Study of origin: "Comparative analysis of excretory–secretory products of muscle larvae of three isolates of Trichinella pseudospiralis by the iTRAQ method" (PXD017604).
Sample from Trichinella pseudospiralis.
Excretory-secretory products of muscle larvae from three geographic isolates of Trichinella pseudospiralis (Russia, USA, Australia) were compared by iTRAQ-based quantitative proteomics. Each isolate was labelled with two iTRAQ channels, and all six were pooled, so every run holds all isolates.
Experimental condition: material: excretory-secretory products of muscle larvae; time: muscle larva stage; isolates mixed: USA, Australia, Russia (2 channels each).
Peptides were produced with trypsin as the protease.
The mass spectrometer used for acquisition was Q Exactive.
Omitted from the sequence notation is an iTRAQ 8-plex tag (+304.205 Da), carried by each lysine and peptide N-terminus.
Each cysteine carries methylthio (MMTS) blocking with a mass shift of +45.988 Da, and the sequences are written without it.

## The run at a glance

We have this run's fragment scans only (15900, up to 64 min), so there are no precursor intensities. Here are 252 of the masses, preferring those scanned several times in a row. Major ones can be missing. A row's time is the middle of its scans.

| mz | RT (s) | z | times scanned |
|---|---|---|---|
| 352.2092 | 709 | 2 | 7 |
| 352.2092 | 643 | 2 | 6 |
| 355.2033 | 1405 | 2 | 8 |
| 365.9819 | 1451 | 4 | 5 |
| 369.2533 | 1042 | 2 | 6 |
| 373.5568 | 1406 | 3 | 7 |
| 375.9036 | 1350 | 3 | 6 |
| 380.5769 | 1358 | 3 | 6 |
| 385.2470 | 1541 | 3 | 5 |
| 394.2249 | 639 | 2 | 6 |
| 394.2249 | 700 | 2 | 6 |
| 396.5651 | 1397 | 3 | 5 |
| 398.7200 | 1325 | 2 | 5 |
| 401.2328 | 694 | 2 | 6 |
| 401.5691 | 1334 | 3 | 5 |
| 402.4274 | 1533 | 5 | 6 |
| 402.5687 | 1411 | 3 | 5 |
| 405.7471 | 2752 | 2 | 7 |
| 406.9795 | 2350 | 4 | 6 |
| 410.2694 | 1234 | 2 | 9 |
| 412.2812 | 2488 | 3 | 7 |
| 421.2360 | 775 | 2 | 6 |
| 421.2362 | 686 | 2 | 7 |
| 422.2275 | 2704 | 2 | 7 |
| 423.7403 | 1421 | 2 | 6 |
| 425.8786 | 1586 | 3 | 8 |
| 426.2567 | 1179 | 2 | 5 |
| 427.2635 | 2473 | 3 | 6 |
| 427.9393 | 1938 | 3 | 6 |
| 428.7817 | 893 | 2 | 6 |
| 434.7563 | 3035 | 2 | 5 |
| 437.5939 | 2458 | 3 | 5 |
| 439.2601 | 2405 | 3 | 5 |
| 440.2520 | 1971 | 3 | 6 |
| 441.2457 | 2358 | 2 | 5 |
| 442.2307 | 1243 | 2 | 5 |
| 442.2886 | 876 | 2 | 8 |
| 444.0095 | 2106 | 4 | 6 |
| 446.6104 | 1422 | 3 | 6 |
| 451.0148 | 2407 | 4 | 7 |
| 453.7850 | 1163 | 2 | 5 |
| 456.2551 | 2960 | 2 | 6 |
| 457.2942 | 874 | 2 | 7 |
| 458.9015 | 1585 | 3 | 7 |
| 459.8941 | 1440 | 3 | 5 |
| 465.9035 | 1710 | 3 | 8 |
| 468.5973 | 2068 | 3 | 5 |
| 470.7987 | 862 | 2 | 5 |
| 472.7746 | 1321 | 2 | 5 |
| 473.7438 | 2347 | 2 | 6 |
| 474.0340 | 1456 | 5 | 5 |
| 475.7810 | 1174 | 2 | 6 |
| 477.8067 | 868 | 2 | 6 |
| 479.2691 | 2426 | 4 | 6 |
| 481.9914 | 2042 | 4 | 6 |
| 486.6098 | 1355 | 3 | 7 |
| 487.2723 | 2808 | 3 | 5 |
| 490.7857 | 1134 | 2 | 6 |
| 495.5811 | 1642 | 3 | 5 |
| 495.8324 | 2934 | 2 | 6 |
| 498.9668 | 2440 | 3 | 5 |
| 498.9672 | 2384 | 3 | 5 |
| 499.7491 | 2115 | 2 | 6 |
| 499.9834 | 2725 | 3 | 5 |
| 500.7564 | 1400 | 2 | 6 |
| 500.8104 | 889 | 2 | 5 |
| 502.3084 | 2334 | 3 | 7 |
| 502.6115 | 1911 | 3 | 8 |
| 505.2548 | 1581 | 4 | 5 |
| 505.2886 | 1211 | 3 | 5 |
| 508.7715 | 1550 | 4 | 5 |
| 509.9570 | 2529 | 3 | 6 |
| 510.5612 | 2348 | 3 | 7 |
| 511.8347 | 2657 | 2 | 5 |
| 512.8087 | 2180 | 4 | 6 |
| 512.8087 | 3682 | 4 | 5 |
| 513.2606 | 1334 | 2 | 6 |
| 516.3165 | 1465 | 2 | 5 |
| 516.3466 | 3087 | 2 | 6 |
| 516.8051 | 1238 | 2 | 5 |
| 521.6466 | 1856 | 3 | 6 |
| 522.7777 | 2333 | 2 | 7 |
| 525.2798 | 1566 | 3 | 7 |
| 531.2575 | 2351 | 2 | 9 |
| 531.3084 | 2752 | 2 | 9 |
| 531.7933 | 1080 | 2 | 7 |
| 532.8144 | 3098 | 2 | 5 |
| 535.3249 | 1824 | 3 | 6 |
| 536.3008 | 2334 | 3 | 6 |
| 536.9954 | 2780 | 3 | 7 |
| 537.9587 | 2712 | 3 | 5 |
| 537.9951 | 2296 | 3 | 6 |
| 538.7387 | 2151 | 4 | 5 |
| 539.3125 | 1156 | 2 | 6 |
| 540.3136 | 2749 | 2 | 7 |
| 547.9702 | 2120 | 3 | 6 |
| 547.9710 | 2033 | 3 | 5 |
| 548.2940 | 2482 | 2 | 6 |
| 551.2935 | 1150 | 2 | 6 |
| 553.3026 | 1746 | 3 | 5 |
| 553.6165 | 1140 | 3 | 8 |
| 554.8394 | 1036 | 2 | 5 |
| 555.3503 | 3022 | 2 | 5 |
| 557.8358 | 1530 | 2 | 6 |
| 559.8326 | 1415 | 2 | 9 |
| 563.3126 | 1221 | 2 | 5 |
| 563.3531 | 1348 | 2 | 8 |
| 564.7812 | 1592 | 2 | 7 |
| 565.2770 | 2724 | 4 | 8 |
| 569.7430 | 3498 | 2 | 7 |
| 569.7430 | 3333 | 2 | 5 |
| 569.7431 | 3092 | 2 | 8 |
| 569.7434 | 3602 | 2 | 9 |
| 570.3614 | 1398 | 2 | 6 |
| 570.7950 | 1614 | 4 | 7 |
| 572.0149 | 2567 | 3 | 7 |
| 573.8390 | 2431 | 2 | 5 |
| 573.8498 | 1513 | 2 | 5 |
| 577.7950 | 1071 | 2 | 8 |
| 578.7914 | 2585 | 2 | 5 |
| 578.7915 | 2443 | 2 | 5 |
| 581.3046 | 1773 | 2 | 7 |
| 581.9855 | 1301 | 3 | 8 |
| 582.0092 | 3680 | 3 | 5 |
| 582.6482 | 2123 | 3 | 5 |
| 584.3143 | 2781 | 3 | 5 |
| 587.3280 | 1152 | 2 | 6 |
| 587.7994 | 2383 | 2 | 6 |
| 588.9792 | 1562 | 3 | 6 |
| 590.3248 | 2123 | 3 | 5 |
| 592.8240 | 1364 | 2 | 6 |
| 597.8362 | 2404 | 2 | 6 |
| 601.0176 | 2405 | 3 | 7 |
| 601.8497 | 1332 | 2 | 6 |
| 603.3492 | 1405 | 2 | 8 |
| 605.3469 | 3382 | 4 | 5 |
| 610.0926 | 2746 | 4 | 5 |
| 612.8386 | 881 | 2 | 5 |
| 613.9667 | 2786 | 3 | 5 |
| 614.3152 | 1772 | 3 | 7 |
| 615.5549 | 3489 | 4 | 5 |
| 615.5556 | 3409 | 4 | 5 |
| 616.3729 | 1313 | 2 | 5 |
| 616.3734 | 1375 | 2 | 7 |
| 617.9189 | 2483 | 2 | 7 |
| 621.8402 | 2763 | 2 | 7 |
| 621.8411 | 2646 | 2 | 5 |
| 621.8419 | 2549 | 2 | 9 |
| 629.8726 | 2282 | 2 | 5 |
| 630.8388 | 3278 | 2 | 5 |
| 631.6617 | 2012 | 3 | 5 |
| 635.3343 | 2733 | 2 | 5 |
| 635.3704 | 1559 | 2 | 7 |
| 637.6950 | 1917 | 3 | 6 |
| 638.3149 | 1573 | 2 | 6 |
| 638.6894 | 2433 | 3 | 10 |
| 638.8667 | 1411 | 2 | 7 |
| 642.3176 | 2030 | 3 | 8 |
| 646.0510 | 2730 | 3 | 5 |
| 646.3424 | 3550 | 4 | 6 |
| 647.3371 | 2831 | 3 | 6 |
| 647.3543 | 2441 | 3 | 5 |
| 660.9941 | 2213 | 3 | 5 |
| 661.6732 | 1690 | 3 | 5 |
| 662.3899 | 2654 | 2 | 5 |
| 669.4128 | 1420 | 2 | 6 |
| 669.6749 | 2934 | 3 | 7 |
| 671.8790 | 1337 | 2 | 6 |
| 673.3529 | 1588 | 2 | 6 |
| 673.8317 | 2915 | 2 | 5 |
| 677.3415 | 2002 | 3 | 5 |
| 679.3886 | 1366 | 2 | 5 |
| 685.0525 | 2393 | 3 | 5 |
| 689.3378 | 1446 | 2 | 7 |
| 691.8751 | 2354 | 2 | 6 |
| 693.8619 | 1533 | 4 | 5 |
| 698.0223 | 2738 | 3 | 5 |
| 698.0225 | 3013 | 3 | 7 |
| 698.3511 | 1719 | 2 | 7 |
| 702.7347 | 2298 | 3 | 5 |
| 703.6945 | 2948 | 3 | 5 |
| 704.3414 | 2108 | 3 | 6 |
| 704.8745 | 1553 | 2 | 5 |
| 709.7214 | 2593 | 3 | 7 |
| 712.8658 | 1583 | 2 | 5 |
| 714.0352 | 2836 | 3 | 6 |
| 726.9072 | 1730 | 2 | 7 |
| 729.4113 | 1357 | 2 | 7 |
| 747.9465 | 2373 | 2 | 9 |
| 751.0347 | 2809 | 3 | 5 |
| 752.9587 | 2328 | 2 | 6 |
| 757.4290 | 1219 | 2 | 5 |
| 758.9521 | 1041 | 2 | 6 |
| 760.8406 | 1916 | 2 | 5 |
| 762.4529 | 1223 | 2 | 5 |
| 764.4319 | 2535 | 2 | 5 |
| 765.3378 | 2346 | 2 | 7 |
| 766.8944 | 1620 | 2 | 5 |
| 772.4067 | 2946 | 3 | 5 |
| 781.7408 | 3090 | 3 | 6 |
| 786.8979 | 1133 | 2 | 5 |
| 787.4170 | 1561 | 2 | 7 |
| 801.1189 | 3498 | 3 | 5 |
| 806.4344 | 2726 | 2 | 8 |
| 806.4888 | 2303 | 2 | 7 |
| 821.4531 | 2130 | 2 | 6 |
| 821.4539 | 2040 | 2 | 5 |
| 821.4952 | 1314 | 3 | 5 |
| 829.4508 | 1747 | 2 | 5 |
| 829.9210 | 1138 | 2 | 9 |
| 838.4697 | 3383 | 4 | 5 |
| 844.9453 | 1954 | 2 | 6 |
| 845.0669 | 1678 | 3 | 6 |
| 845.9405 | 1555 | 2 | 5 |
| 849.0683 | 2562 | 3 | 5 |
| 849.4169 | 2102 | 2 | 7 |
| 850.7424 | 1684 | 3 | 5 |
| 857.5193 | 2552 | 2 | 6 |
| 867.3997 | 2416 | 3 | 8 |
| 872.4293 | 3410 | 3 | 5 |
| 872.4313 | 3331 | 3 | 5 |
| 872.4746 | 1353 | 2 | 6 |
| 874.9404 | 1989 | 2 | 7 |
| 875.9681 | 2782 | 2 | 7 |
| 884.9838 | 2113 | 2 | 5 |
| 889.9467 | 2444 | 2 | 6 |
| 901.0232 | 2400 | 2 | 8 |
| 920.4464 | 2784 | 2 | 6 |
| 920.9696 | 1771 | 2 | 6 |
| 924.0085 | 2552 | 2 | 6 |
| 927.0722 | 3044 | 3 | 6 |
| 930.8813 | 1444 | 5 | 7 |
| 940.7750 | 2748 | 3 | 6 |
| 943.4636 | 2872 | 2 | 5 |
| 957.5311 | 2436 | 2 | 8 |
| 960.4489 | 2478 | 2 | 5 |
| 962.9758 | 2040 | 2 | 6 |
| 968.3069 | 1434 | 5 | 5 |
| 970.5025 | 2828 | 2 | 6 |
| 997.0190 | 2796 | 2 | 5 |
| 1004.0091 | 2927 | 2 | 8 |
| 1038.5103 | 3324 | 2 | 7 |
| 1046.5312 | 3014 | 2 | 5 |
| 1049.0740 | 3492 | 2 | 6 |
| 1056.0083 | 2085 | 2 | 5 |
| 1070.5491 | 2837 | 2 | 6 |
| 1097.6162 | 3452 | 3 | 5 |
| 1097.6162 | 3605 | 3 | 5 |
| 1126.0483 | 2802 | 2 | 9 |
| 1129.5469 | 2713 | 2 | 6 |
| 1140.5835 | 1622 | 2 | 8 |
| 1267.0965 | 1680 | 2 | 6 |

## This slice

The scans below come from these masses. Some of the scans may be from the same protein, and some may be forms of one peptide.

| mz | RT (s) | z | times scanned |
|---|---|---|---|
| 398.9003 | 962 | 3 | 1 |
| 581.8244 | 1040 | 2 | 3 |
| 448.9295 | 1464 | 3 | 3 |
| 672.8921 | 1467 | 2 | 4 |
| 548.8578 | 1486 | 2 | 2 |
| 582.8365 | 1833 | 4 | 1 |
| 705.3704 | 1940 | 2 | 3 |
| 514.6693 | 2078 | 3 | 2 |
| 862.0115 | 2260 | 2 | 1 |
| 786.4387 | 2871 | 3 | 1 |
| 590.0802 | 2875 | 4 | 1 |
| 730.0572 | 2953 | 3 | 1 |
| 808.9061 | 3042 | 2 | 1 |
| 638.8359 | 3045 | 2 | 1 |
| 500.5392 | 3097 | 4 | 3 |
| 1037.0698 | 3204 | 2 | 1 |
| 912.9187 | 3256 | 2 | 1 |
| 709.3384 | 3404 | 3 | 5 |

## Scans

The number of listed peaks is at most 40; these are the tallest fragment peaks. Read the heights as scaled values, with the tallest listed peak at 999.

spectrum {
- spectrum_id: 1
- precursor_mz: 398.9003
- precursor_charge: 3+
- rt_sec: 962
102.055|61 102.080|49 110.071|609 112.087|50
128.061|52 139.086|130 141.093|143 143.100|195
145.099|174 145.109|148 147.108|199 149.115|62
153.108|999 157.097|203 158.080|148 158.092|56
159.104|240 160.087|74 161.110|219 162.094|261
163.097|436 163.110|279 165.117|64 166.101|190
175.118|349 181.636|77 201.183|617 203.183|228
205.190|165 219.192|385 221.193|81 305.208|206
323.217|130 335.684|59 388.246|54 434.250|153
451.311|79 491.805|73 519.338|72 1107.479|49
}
Sequence: unidentified

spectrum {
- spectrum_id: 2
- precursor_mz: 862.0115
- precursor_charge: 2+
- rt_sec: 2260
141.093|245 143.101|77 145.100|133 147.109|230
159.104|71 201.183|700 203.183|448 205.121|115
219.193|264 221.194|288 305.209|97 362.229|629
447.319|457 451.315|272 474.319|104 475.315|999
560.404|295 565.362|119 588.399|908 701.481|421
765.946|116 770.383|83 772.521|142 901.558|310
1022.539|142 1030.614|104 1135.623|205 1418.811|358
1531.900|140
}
Sequence: GLIIAEEQNK
Probability: 0.99
From: Deoxyribonuclease-2-alpha (Dnase2, A0A0V0YII6)
Explained peaks: 451.315 is y1; 565.362 is y2; 1022.539 is y6; 1135.623 is y7; 362.229 is b1; 475.315 is b2; 588.399 is b3; 701.481 is b4; 772.521 is b5; 901.558 is b6; 1030.614 is b7; 447.319 is a2; 560.404 is a3; 305.209 is whole tag

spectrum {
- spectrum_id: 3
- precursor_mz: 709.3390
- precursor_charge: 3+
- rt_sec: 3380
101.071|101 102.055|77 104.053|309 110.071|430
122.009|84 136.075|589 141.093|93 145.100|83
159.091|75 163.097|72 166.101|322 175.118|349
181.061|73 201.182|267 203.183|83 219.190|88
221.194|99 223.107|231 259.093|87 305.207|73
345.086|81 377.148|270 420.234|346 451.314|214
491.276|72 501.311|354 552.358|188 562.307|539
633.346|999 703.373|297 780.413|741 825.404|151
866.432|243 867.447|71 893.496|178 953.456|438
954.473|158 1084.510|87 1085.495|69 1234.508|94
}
Sequence: DAAAFLCMSYSDVNLR
Probability: 0.99
From: Deoxyribonuclease-2-alpha (Dnase2, A0A0V0YII6)
Explained peaks: 175.118 is y1; 501.311 is y4; 703.373 is y6; 866.432 is y7; 953.456 is y8; 1084.510 is y9; 420.234 is b1; 491.276 is b2; 562.307 is b3; 633.346 is b4; 780.413 is b5; 893.496 is b6; 104.053 is immonium M; 136.075 is immonium Y

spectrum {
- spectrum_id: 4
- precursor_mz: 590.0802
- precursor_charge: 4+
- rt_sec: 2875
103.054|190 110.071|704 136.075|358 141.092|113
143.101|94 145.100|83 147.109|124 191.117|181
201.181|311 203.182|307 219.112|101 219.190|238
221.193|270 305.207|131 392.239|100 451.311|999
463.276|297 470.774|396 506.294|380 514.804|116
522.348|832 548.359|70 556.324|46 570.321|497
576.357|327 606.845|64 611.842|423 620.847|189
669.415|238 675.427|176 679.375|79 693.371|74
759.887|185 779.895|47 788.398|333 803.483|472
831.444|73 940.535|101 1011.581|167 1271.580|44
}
Sequence: SAIVQHAQTYDGLFAK
Probability: 0.99
From: Apple domain-containing protein (T4A_3566, A0A0V1EVU6)
Explained peaks: 451.311 is y1; 522.348 is y2; 669.415 is y3; 392.239 is b1; 463.276 is b2; 576.357 is b3; 675.427 is b4; 803.483 is b5; 940.535 is b6; 470.774 is b6++; 1011.581 is b7; 506.294 is b7++; 570.321 is b8++; 620.847 is b9++; 759.887 is b11++; 788.398 is b12++; 611.842 is b9-H2O++; 693.371 is b10-H2O++; 548.359 is a3; 191.117 is internal FA-CO; 219.112 is internal FA; 110.071 is immonium H; 136.075 is immonium Y; 305.207 is whole tag

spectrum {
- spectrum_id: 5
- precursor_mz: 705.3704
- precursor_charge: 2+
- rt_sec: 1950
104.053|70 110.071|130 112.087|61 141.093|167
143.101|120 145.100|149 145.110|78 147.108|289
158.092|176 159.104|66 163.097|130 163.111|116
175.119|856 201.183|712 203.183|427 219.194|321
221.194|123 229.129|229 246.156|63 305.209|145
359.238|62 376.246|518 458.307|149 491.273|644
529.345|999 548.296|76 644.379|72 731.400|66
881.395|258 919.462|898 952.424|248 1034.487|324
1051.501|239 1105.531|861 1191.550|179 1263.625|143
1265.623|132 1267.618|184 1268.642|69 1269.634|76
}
Sequence: ADGMSDAVIAR
Probability: 0.99
From: Glucose-6-phosphate isomerase (GPI, A0A0V1JIW5)
Explained peaks: 175.119 is y1; 246.156 is y2; 359.238 is y3; 458.307 is y4; 529.345 is y5; 731.400 is y7; 919.462 is y9; 1034.487 is y10; 376.246 is b1; 491.273 is b2; 548.296 is b3; 881.395 is b6; 952.424 is b7; 1051.501 is b8; 158.092 is y1-NH3; 229.129 is y2-NH3; 104.053 is immonium M; 112.087 is immonium R-NH3; 305.209 is whole tag

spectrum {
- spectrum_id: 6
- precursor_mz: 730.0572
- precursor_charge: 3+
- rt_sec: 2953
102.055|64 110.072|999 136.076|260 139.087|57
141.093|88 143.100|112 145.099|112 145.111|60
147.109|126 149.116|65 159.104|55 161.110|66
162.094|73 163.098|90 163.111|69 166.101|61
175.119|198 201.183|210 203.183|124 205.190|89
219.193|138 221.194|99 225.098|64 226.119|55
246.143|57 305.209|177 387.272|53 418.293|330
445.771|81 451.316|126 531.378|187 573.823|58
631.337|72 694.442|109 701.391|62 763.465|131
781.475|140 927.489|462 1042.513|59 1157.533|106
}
Sequence: ILYSHLDDPENAEIVR
Probability: 0.99
From: aconitate hydratase (aco-2, A0A0V1K6R3)
Explained peaks: 175.119 is y1; 387.272 is y3; 701.391 is y6; 927.489 is y8; 1042.513 is y9; 1157.533 is y10; 418.293 is b1; 531.378 is b2; 694.442 is b3; 781.475 is b4; 573.823 is b7++; 631.337 is b8++; 763.465 is b4-H2O; 225.098 is internal SH; 102.055 is immonium E; 110.072 is immonium H; 136.076 is immonium Y; 305.209 is whole tag

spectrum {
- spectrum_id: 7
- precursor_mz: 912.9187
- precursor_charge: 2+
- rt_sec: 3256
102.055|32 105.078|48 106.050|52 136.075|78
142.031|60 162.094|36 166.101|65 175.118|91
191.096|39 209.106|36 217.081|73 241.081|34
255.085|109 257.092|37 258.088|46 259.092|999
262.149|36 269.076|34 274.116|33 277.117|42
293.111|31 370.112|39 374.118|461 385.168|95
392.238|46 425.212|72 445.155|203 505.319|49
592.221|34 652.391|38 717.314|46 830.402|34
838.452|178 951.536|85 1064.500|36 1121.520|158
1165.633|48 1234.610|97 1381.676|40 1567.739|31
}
Sequence: SLFGEIVDCFEES
Probability: 0.90
From: Apple domain-containing protein (T4A_3566, A0A0V1EVU6)
Explained peaks: 106.050 is y1; 392.238 is b1; 505.319 is b2; 652.391 is b3; 838.452 is b5; 951.536 is b6; 1165.633 is b8; 217.081 is y2-H2O; 102.055 is immonium E

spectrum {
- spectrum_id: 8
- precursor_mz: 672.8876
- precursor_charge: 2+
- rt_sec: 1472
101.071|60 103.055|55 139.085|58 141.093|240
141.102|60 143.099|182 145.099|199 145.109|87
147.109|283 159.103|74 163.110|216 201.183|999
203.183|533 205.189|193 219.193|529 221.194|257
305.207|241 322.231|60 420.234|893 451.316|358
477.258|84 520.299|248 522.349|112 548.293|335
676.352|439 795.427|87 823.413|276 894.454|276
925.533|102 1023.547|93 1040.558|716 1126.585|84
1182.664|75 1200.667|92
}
Sequence: DGAQFAK
Probability: 0.99
From: Fructose-bisphosphate aldolase (aldo-1, A0A0V1EJJ9)
Explained peaks: 451.316 is y1; 522.349 is y2; 925.533 is y6; 420.234 is b1; 477.258 is b2; 548.293 is b3; 676.352 is b4; 823.413 is b5; 894.454 is b6; 520.299 is a3; 795.427 is a5; 101.071 is immonium Q; 305.207 is whole tag

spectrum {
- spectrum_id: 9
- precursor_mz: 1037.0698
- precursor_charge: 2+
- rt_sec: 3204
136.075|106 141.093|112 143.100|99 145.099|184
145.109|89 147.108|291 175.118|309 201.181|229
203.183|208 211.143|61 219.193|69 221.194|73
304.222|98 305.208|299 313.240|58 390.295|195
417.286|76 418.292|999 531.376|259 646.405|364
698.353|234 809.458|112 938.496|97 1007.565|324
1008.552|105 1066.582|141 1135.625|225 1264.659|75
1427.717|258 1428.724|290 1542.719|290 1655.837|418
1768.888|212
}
Sequence: IIDYEQPIVFFTQR
Probability: 0.99
From: a variant or close relative of Deoxyribonuclease-2-alpha (Dnase2, A0A0V0YII6)
Explained peaks: 175.118 is y1; 698.353 is y5; 1007.565 is y8; 1135.625 is y9; 1264.659 is y10; 1427.717 is y11; 1542.719 is y12; 1655.837 is y13; 418.292 is b1; 531.376 is b2; 646.405 is b3; 809.458 is b4; 938.496 is b5; 1066.582 is b6; 390.295 is a1; 211.143 is internal PI; 136.075 is immonium Y; 305.208 is whole tag; 1428.724 is y11 13C

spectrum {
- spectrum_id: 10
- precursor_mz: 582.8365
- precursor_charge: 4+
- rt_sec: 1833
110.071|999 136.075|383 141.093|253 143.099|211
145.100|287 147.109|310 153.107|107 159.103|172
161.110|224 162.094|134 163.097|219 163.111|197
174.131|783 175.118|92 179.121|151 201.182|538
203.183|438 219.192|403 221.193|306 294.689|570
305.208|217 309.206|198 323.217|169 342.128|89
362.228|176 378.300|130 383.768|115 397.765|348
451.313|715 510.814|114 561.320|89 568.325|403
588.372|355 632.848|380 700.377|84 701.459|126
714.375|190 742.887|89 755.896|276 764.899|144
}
Sequence: GKPEDEYTVLHK
Probability: 0.99
From: Apple domain-containing protein (T4A_3566, A0A0V1EVU6)
Explained peaks: 451.313 is y1; 588.372 is y2; 294.689 is y2++; 701.459 is y3; 362.228 is b1; 397.765 is b2++; 510.814 is b4++; 568.325 is b5++; 632.848 is b6++; 714.375 is b7++; 764.899 is b8++; 755.896 is b8-H2O++; 342.128 is internal PED; 110.071 is immonium H; 136.075 is immonium Y; 305.208 is whole tag

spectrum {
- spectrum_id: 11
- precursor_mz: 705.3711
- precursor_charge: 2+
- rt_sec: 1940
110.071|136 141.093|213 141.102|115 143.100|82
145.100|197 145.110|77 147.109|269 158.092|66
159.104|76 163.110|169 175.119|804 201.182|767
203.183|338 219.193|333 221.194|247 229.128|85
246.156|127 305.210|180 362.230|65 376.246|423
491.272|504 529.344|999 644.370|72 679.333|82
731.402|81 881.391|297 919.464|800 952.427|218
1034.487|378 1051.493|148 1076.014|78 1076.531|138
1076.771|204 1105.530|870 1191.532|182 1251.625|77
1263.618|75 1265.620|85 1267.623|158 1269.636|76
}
Same precursor as scan 5 and at about the same time. The peaks in common include scan 5's b7, b8, y1, y2, y5, y7, y9 and y10.
Sequence: ADGMSDAVIAR
Probability: 0.99
From: Glucose-6-phosphate isomerase (GPI, A0A0V1JIW5)
Explained peaks: 175.119 is y1; 246.156 is y2; 529.344 is y5; 644.370 is y6; 731.402 is y7; 919.464 is y9; 1034.487 is y10; 376.246 is b1; 491.272 is b2; 679.333 is b4; 881.391 is b6; 952.427 is b7; 1051.493 is b8; 158.092 is y1-NH3; 229.128 is y2-NH3; 305.210 is whole tag

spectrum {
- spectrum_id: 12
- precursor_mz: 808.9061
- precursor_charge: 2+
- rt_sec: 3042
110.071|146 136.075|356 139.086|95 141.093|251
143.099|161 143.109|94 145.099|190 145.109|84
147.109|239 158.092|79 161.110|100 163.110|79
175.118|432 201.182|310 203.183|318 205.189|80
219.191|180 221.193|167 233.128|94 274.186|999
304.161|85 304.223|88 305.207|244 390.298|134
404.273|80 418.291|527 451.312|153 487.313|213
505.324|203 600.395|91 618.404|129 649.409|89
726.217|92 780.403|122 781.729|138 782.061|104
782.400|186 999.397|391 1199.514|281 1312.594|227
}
Sequence: ISIPYSNCDVR
Probability: 0.75
Other candidates: something else 0.25
From: Cuticlin-1 (cut-1, A0A0V0YML9), if the peptide is right
Explained peaks: 175.118 is y1; 274.186 is y2; 999.397 is y8; 1199.514 is y10; 418.291 is b1; 505.324 is b2; 618.404 is b3; 158.092 is y1-NH3; 487.313 is b2-H2O; 600.395 is b3-H2O; 390.298 is a1; 726.217 is internal PYSNCD; 136.075 is immonium Y

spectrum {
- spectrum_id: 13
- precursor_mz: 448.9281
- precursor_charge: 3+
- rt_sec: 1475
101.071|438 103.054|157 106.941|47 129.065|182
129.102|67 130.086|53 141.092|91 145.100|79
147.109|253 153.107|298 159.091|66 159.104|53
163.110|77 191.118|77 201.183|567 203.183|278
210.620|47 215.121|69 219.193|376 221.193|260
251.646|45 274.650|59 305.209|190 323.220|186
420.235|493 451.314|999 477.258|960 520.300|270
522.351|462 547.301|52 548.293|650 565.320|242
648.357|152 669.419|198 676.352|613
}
The same neutral mass as scan 8, in a different charge state and at about the same time. Recurring here: that scan's b1, b2, b3, b4, y1 and y2.
Sequence: DGAQFAK
Probability: 0.99
From: Fructose-bisphosphate aldolase (aldo-1, A0A0V1EJJ9)
Explained peaks: 451.314 is y1; 522.351 is y2; 669.419 is y3; 420.235 is b1; 477.258 is b2; 548.293 is b3; 676.352 is b4; 520.300 is a3; 648.357 is a4; 129.065 is internal GA; 101.071 is immonium Q; 305.209 is whole tag

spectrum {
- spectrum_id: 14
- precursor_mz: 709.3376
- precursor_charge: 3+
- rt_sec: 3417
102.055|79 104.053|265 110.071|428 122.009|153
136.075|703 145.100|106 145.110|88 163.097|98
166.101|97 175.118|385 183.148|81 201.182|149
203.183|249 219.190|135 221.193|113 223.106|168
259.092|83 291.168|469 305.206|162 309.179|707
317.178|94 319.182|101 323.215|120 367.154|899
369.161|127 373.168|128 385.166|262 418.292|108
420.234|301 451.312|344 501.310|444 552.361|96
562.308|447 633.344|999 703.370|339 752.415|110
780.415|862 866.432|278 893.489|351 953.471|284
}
Same precursor as scan 3. Recurring here: that scan's b4, b5, b6, y1, y4, y6, y7 and y8.
Sequence: DAAAFLCMSYSDVNLR
Probability: 0.99
From: Deoxyribonuclease-2-alpha (Dnase2, A0A0V0YII6)
Explained peaks: 175.118 is y1; 501.310 is y4; 703.370 is y6; 866.432 is y7; 953.471 is y8; 420.234 is b1; 562.308 is b3; 633.344 is b4; 780.415 is b5; 893.489 is b6; 752.415 is a5; 104.053 is immonium M; 136.075 is immonium Y

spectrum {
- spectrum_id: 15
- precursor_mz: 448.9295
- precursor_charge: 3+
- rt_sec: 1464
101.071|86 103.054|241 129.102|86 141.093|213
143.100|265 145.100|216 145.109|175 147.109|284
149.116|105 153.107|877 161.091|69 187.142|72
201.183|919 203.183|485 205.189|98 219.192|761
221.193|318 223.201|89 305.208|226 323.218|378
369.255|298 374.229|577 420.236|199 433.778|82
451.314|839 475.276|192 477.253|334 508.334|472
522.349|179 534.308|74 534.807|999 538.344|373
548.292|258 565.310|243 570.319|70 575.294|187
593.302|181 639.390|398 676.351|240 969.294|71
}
The same precursor as scan 13 and at about the same time. Shared peaks include scan 13's b1, b2, b3, b4, y1 and y2.
Sequence: DGAQFAK
Probability: 0.99
From: Fructose-bisphosphate aldolase (aldo-1, A0A0V1EJJ9)
Explained peaks: 451.314 is y1; 522.349 is y2; 420.236 is b1; 477.253 is b2; 548.292 is b3; 676.351 is b4; 101.071 is immonium Q; 305.208 is whole tag

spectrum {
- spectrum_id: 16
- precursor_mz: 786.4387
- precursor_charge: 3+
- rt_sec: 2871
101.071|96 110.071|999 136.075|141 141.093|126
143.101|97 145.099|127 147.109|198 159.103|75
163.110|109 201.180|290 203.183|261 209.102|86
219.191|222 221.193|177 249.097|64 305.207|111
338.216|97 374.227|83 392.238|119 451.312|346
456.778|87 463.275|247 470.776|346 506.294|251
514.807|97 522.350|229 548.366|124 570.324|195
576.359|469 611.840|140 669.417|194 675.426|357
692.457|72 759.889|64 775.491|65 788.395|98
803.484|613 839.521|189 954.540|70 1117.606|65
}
The same neutral mass as scan 4, at another charge and at about the same time. Shared peaks include that scan's b6++, b7++, b8++, b11++, b12++, y1, y2 and y3.
Sequence: SAIVQHAQTYDGLFAK
Probability: 0.99
From: Apple domain-containing protein (T4A_3566, A0A0V1EVU6)
Explained peaks: 451.312 is y1; 522.350 is y2; 669.417 is y3; 839.521 is y5; 954.540 is y6; 1117.606 is y7; 392.238 is b1; 463.275 is b2; 576.359 is b3; 675.426 is b4; 803.484 is b5; 470.776 is b6++; 506.294 is b7++; 570.324 is b8++; 759.889 is b11++; 788.395 is b12++; 611.840 is b9-H2O++; 548.366 is a3; 775.491 is a5; 209.102 is internal HA; 101.071 is immonium Q; 110.071 is immonium H; 136.075 is immonium Y; 305.207 is whole tag

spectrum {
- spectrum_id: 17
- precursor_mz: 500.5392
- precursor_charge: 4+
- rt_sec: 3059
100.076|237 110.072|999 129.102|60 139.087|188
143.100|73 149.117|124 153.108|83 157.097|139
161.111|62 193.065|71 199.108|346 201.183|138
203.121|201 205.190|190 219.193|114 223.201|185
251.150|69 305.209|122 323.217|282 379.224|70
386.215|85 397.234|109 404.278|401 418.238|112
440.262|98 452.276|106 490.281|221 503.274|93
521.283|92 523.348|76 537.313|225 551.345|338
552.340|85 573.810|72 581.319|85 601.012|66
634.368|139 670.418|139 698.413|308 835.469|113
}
Sequence: none found

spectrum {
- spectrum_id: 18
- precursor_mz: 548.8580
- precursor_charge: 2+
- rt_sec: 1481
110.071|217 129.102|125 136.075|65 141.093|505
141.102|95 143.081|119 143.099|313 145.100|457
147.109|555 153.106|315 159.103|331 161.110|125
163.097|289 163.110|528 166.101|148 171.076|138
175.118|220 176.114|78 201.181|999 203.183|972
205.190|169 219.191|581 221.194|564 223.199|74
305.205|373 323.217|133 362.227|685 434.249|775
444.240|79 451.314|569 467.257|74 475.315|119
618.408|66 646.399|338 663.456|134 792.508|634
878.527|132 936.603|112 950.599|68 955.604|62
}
Sequence: not identified

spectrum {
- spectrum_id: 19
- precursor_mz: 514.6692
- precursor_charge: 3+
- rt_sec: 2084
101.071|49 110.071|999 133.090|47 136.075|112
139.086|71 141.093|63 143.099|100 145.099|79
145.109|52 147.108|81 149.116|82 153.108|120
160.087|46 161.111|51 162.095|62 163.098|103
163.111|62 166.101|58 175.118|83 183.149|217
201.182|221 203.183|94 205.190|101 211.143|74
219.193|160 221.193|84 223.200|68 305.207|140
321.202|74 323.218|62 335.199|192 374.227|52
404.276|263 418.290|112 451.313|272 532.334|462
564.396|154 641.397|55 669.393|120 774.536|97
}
Sequence: LHNPLPIK isolated at M+2
Probability: 0.90
From: Apple domain-containing protein (T4A_3566, A0A0V1EVU6)
Explained peaks: 451.313 is y1; 564.396 is y2; 774.536 is y4; 418.290 is b1; 669.393 is b3; 335.199 is b3++; 641.397 is a3; 110.071 is immonium H; 305.207 is whole tag

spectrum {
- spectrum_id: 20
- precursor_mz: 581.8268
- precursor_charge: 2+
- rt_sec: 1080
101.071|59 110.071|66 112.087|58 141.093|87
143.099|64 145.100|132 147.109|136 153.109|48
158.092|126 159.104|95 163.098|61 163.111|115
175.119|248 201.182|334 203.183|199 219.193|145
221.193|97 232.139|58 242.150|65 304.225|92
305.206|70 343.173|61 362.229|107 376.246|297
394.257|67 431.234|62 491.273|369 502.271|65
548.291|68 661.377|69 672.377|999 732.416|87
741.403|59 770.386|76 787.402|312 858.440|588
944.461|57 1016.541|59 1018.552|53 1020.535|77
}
Sequence: AN[+0.9840]GLAAQGR
Probability: 0.99
From: Fructose-bisphosphate aldolase (aldo-1, A0A0V1EJJ9)
Explained peaks: 175.119 is y1; 232.139 is y2; 431.234 is y4; 502.271 is y5; 672.377 is y7; 787.402 is y8; 376.246 is b1; 491.273 is b2; 548.291 is b3; 661.377 is b4; 732.416 is b5; 158.092 is y1-NH3; 343.173 is y3-NH3; 242.150 is internal GLA; 101.071 is immonium Q; 112.087 is immonium R-NH3

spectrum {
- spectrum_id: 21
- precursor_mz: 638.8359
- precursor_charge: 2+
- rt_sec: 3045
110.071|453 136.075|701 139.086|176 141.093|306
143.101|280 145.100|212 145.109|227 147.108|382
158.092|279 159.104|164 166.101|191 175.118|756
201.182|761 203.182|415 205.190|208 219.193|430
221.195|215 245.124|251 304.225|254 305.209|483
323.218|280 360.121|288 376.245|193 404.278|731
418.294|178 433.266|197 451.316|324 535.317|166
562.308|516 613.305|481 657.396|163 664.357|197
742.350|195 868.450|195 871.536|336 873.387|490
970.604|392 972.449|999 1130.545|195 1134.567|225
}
Sequence: VMEFGFSR
Probability: 0.85
Other candidates: something else 0.15
From: Protein DDI1-like protein 2 (DDI2, A0A0V1G2Y6)
Explained peaks: 175.118 is y1; 613.305 is y5; 742.350 is y6; 873.387 is y7; 404.278 is b1; 535.317 is b2; 664.357 is b3; 868.450 is b5; 158.092 is y1-NH3; 245.124 is y2-NH3; 305.209 is whole tag

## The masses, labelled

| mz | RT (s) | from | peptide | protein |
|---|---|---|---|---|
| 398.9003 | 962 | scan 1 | unlabelled | - |
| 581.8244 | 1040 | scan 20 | AN[+0.9840]GLAAQGR | aldo-1 |
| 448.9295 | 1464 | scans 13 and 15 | DGAQFAK | aldo-1 |
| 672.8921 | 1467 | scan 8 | DGAQFAK | aldo-1 |
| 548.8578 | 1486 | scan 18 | unlabelled | - |
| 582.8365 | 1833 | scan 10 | GKPEDEYTVLHK | Apple domain-containing protein (A0A0V1EVU6) |
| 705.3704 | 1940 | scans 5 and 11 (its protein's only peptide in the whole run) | ADGMSDAVIAR | GPI (rests on one peptide) |
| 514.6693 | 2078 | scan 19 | LHNPLPIK isolated at M+2 | Apple domain-containing protein (A0A0V1EVU6) |
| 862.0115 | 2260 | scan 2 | GLIIAEEQNK | Dnase2 |
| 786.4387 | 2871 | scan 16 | SAIVQHAQTYDGLFAK | Apple domain-containing protein (A0A0V1EVU6) |
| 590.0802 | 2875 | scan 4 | SAIVQHAQTYDGLFAK | Apple domain-containing protein (A0A0V1EVU6) |
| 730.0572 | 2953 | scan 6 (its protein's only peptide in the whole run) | ILYSHLDDPENAEIVR | aco-2 (rests on one peptide) |
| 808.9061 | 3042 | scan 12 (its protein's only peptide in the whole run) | ISIPYSNCDVR (uncertain) | cut-1, if the peptide is right (rests on one peptide) |
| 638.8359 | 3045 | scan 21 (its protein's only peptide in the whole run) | VMEFGFSR | DDI2 (rests on one peptide) |
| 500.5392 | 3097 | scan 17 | unlabelled | - |
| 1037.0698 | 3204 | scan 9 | IIDYEQPIVFFTQR | a variant or close relative of Dnase2 |
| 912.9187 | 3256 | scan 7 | SLFGEIVDCFEES | Apple domain-containing protein (A0A0V1EVU6) |
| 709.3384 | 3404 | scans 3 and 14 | DAAAFLCMSYSDVNLR | Dnase2 |

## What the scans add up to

- Scans 2, 3, 9 and 14: 3 peptides of Deoxyribonuclease-2-alpha (Dnase2, A0A0V0YII6) or of its close relatives.
- Scans 4, 7, 10, 16 and 19: 4 peptides of Apple domain-containing protein (T4A_3566, A0A0V1EVU6). These scans cover residues 229-244, 377-384 and 452-476 of its 1820 residues.
- Scans 8, 13, 15 and 20: 2 peptides of Fructose-bisphosphate aldolase (aldo-1, A0A0V1EJJ9). These scans cover residues 156-162 and 349-357 of its 378 residues.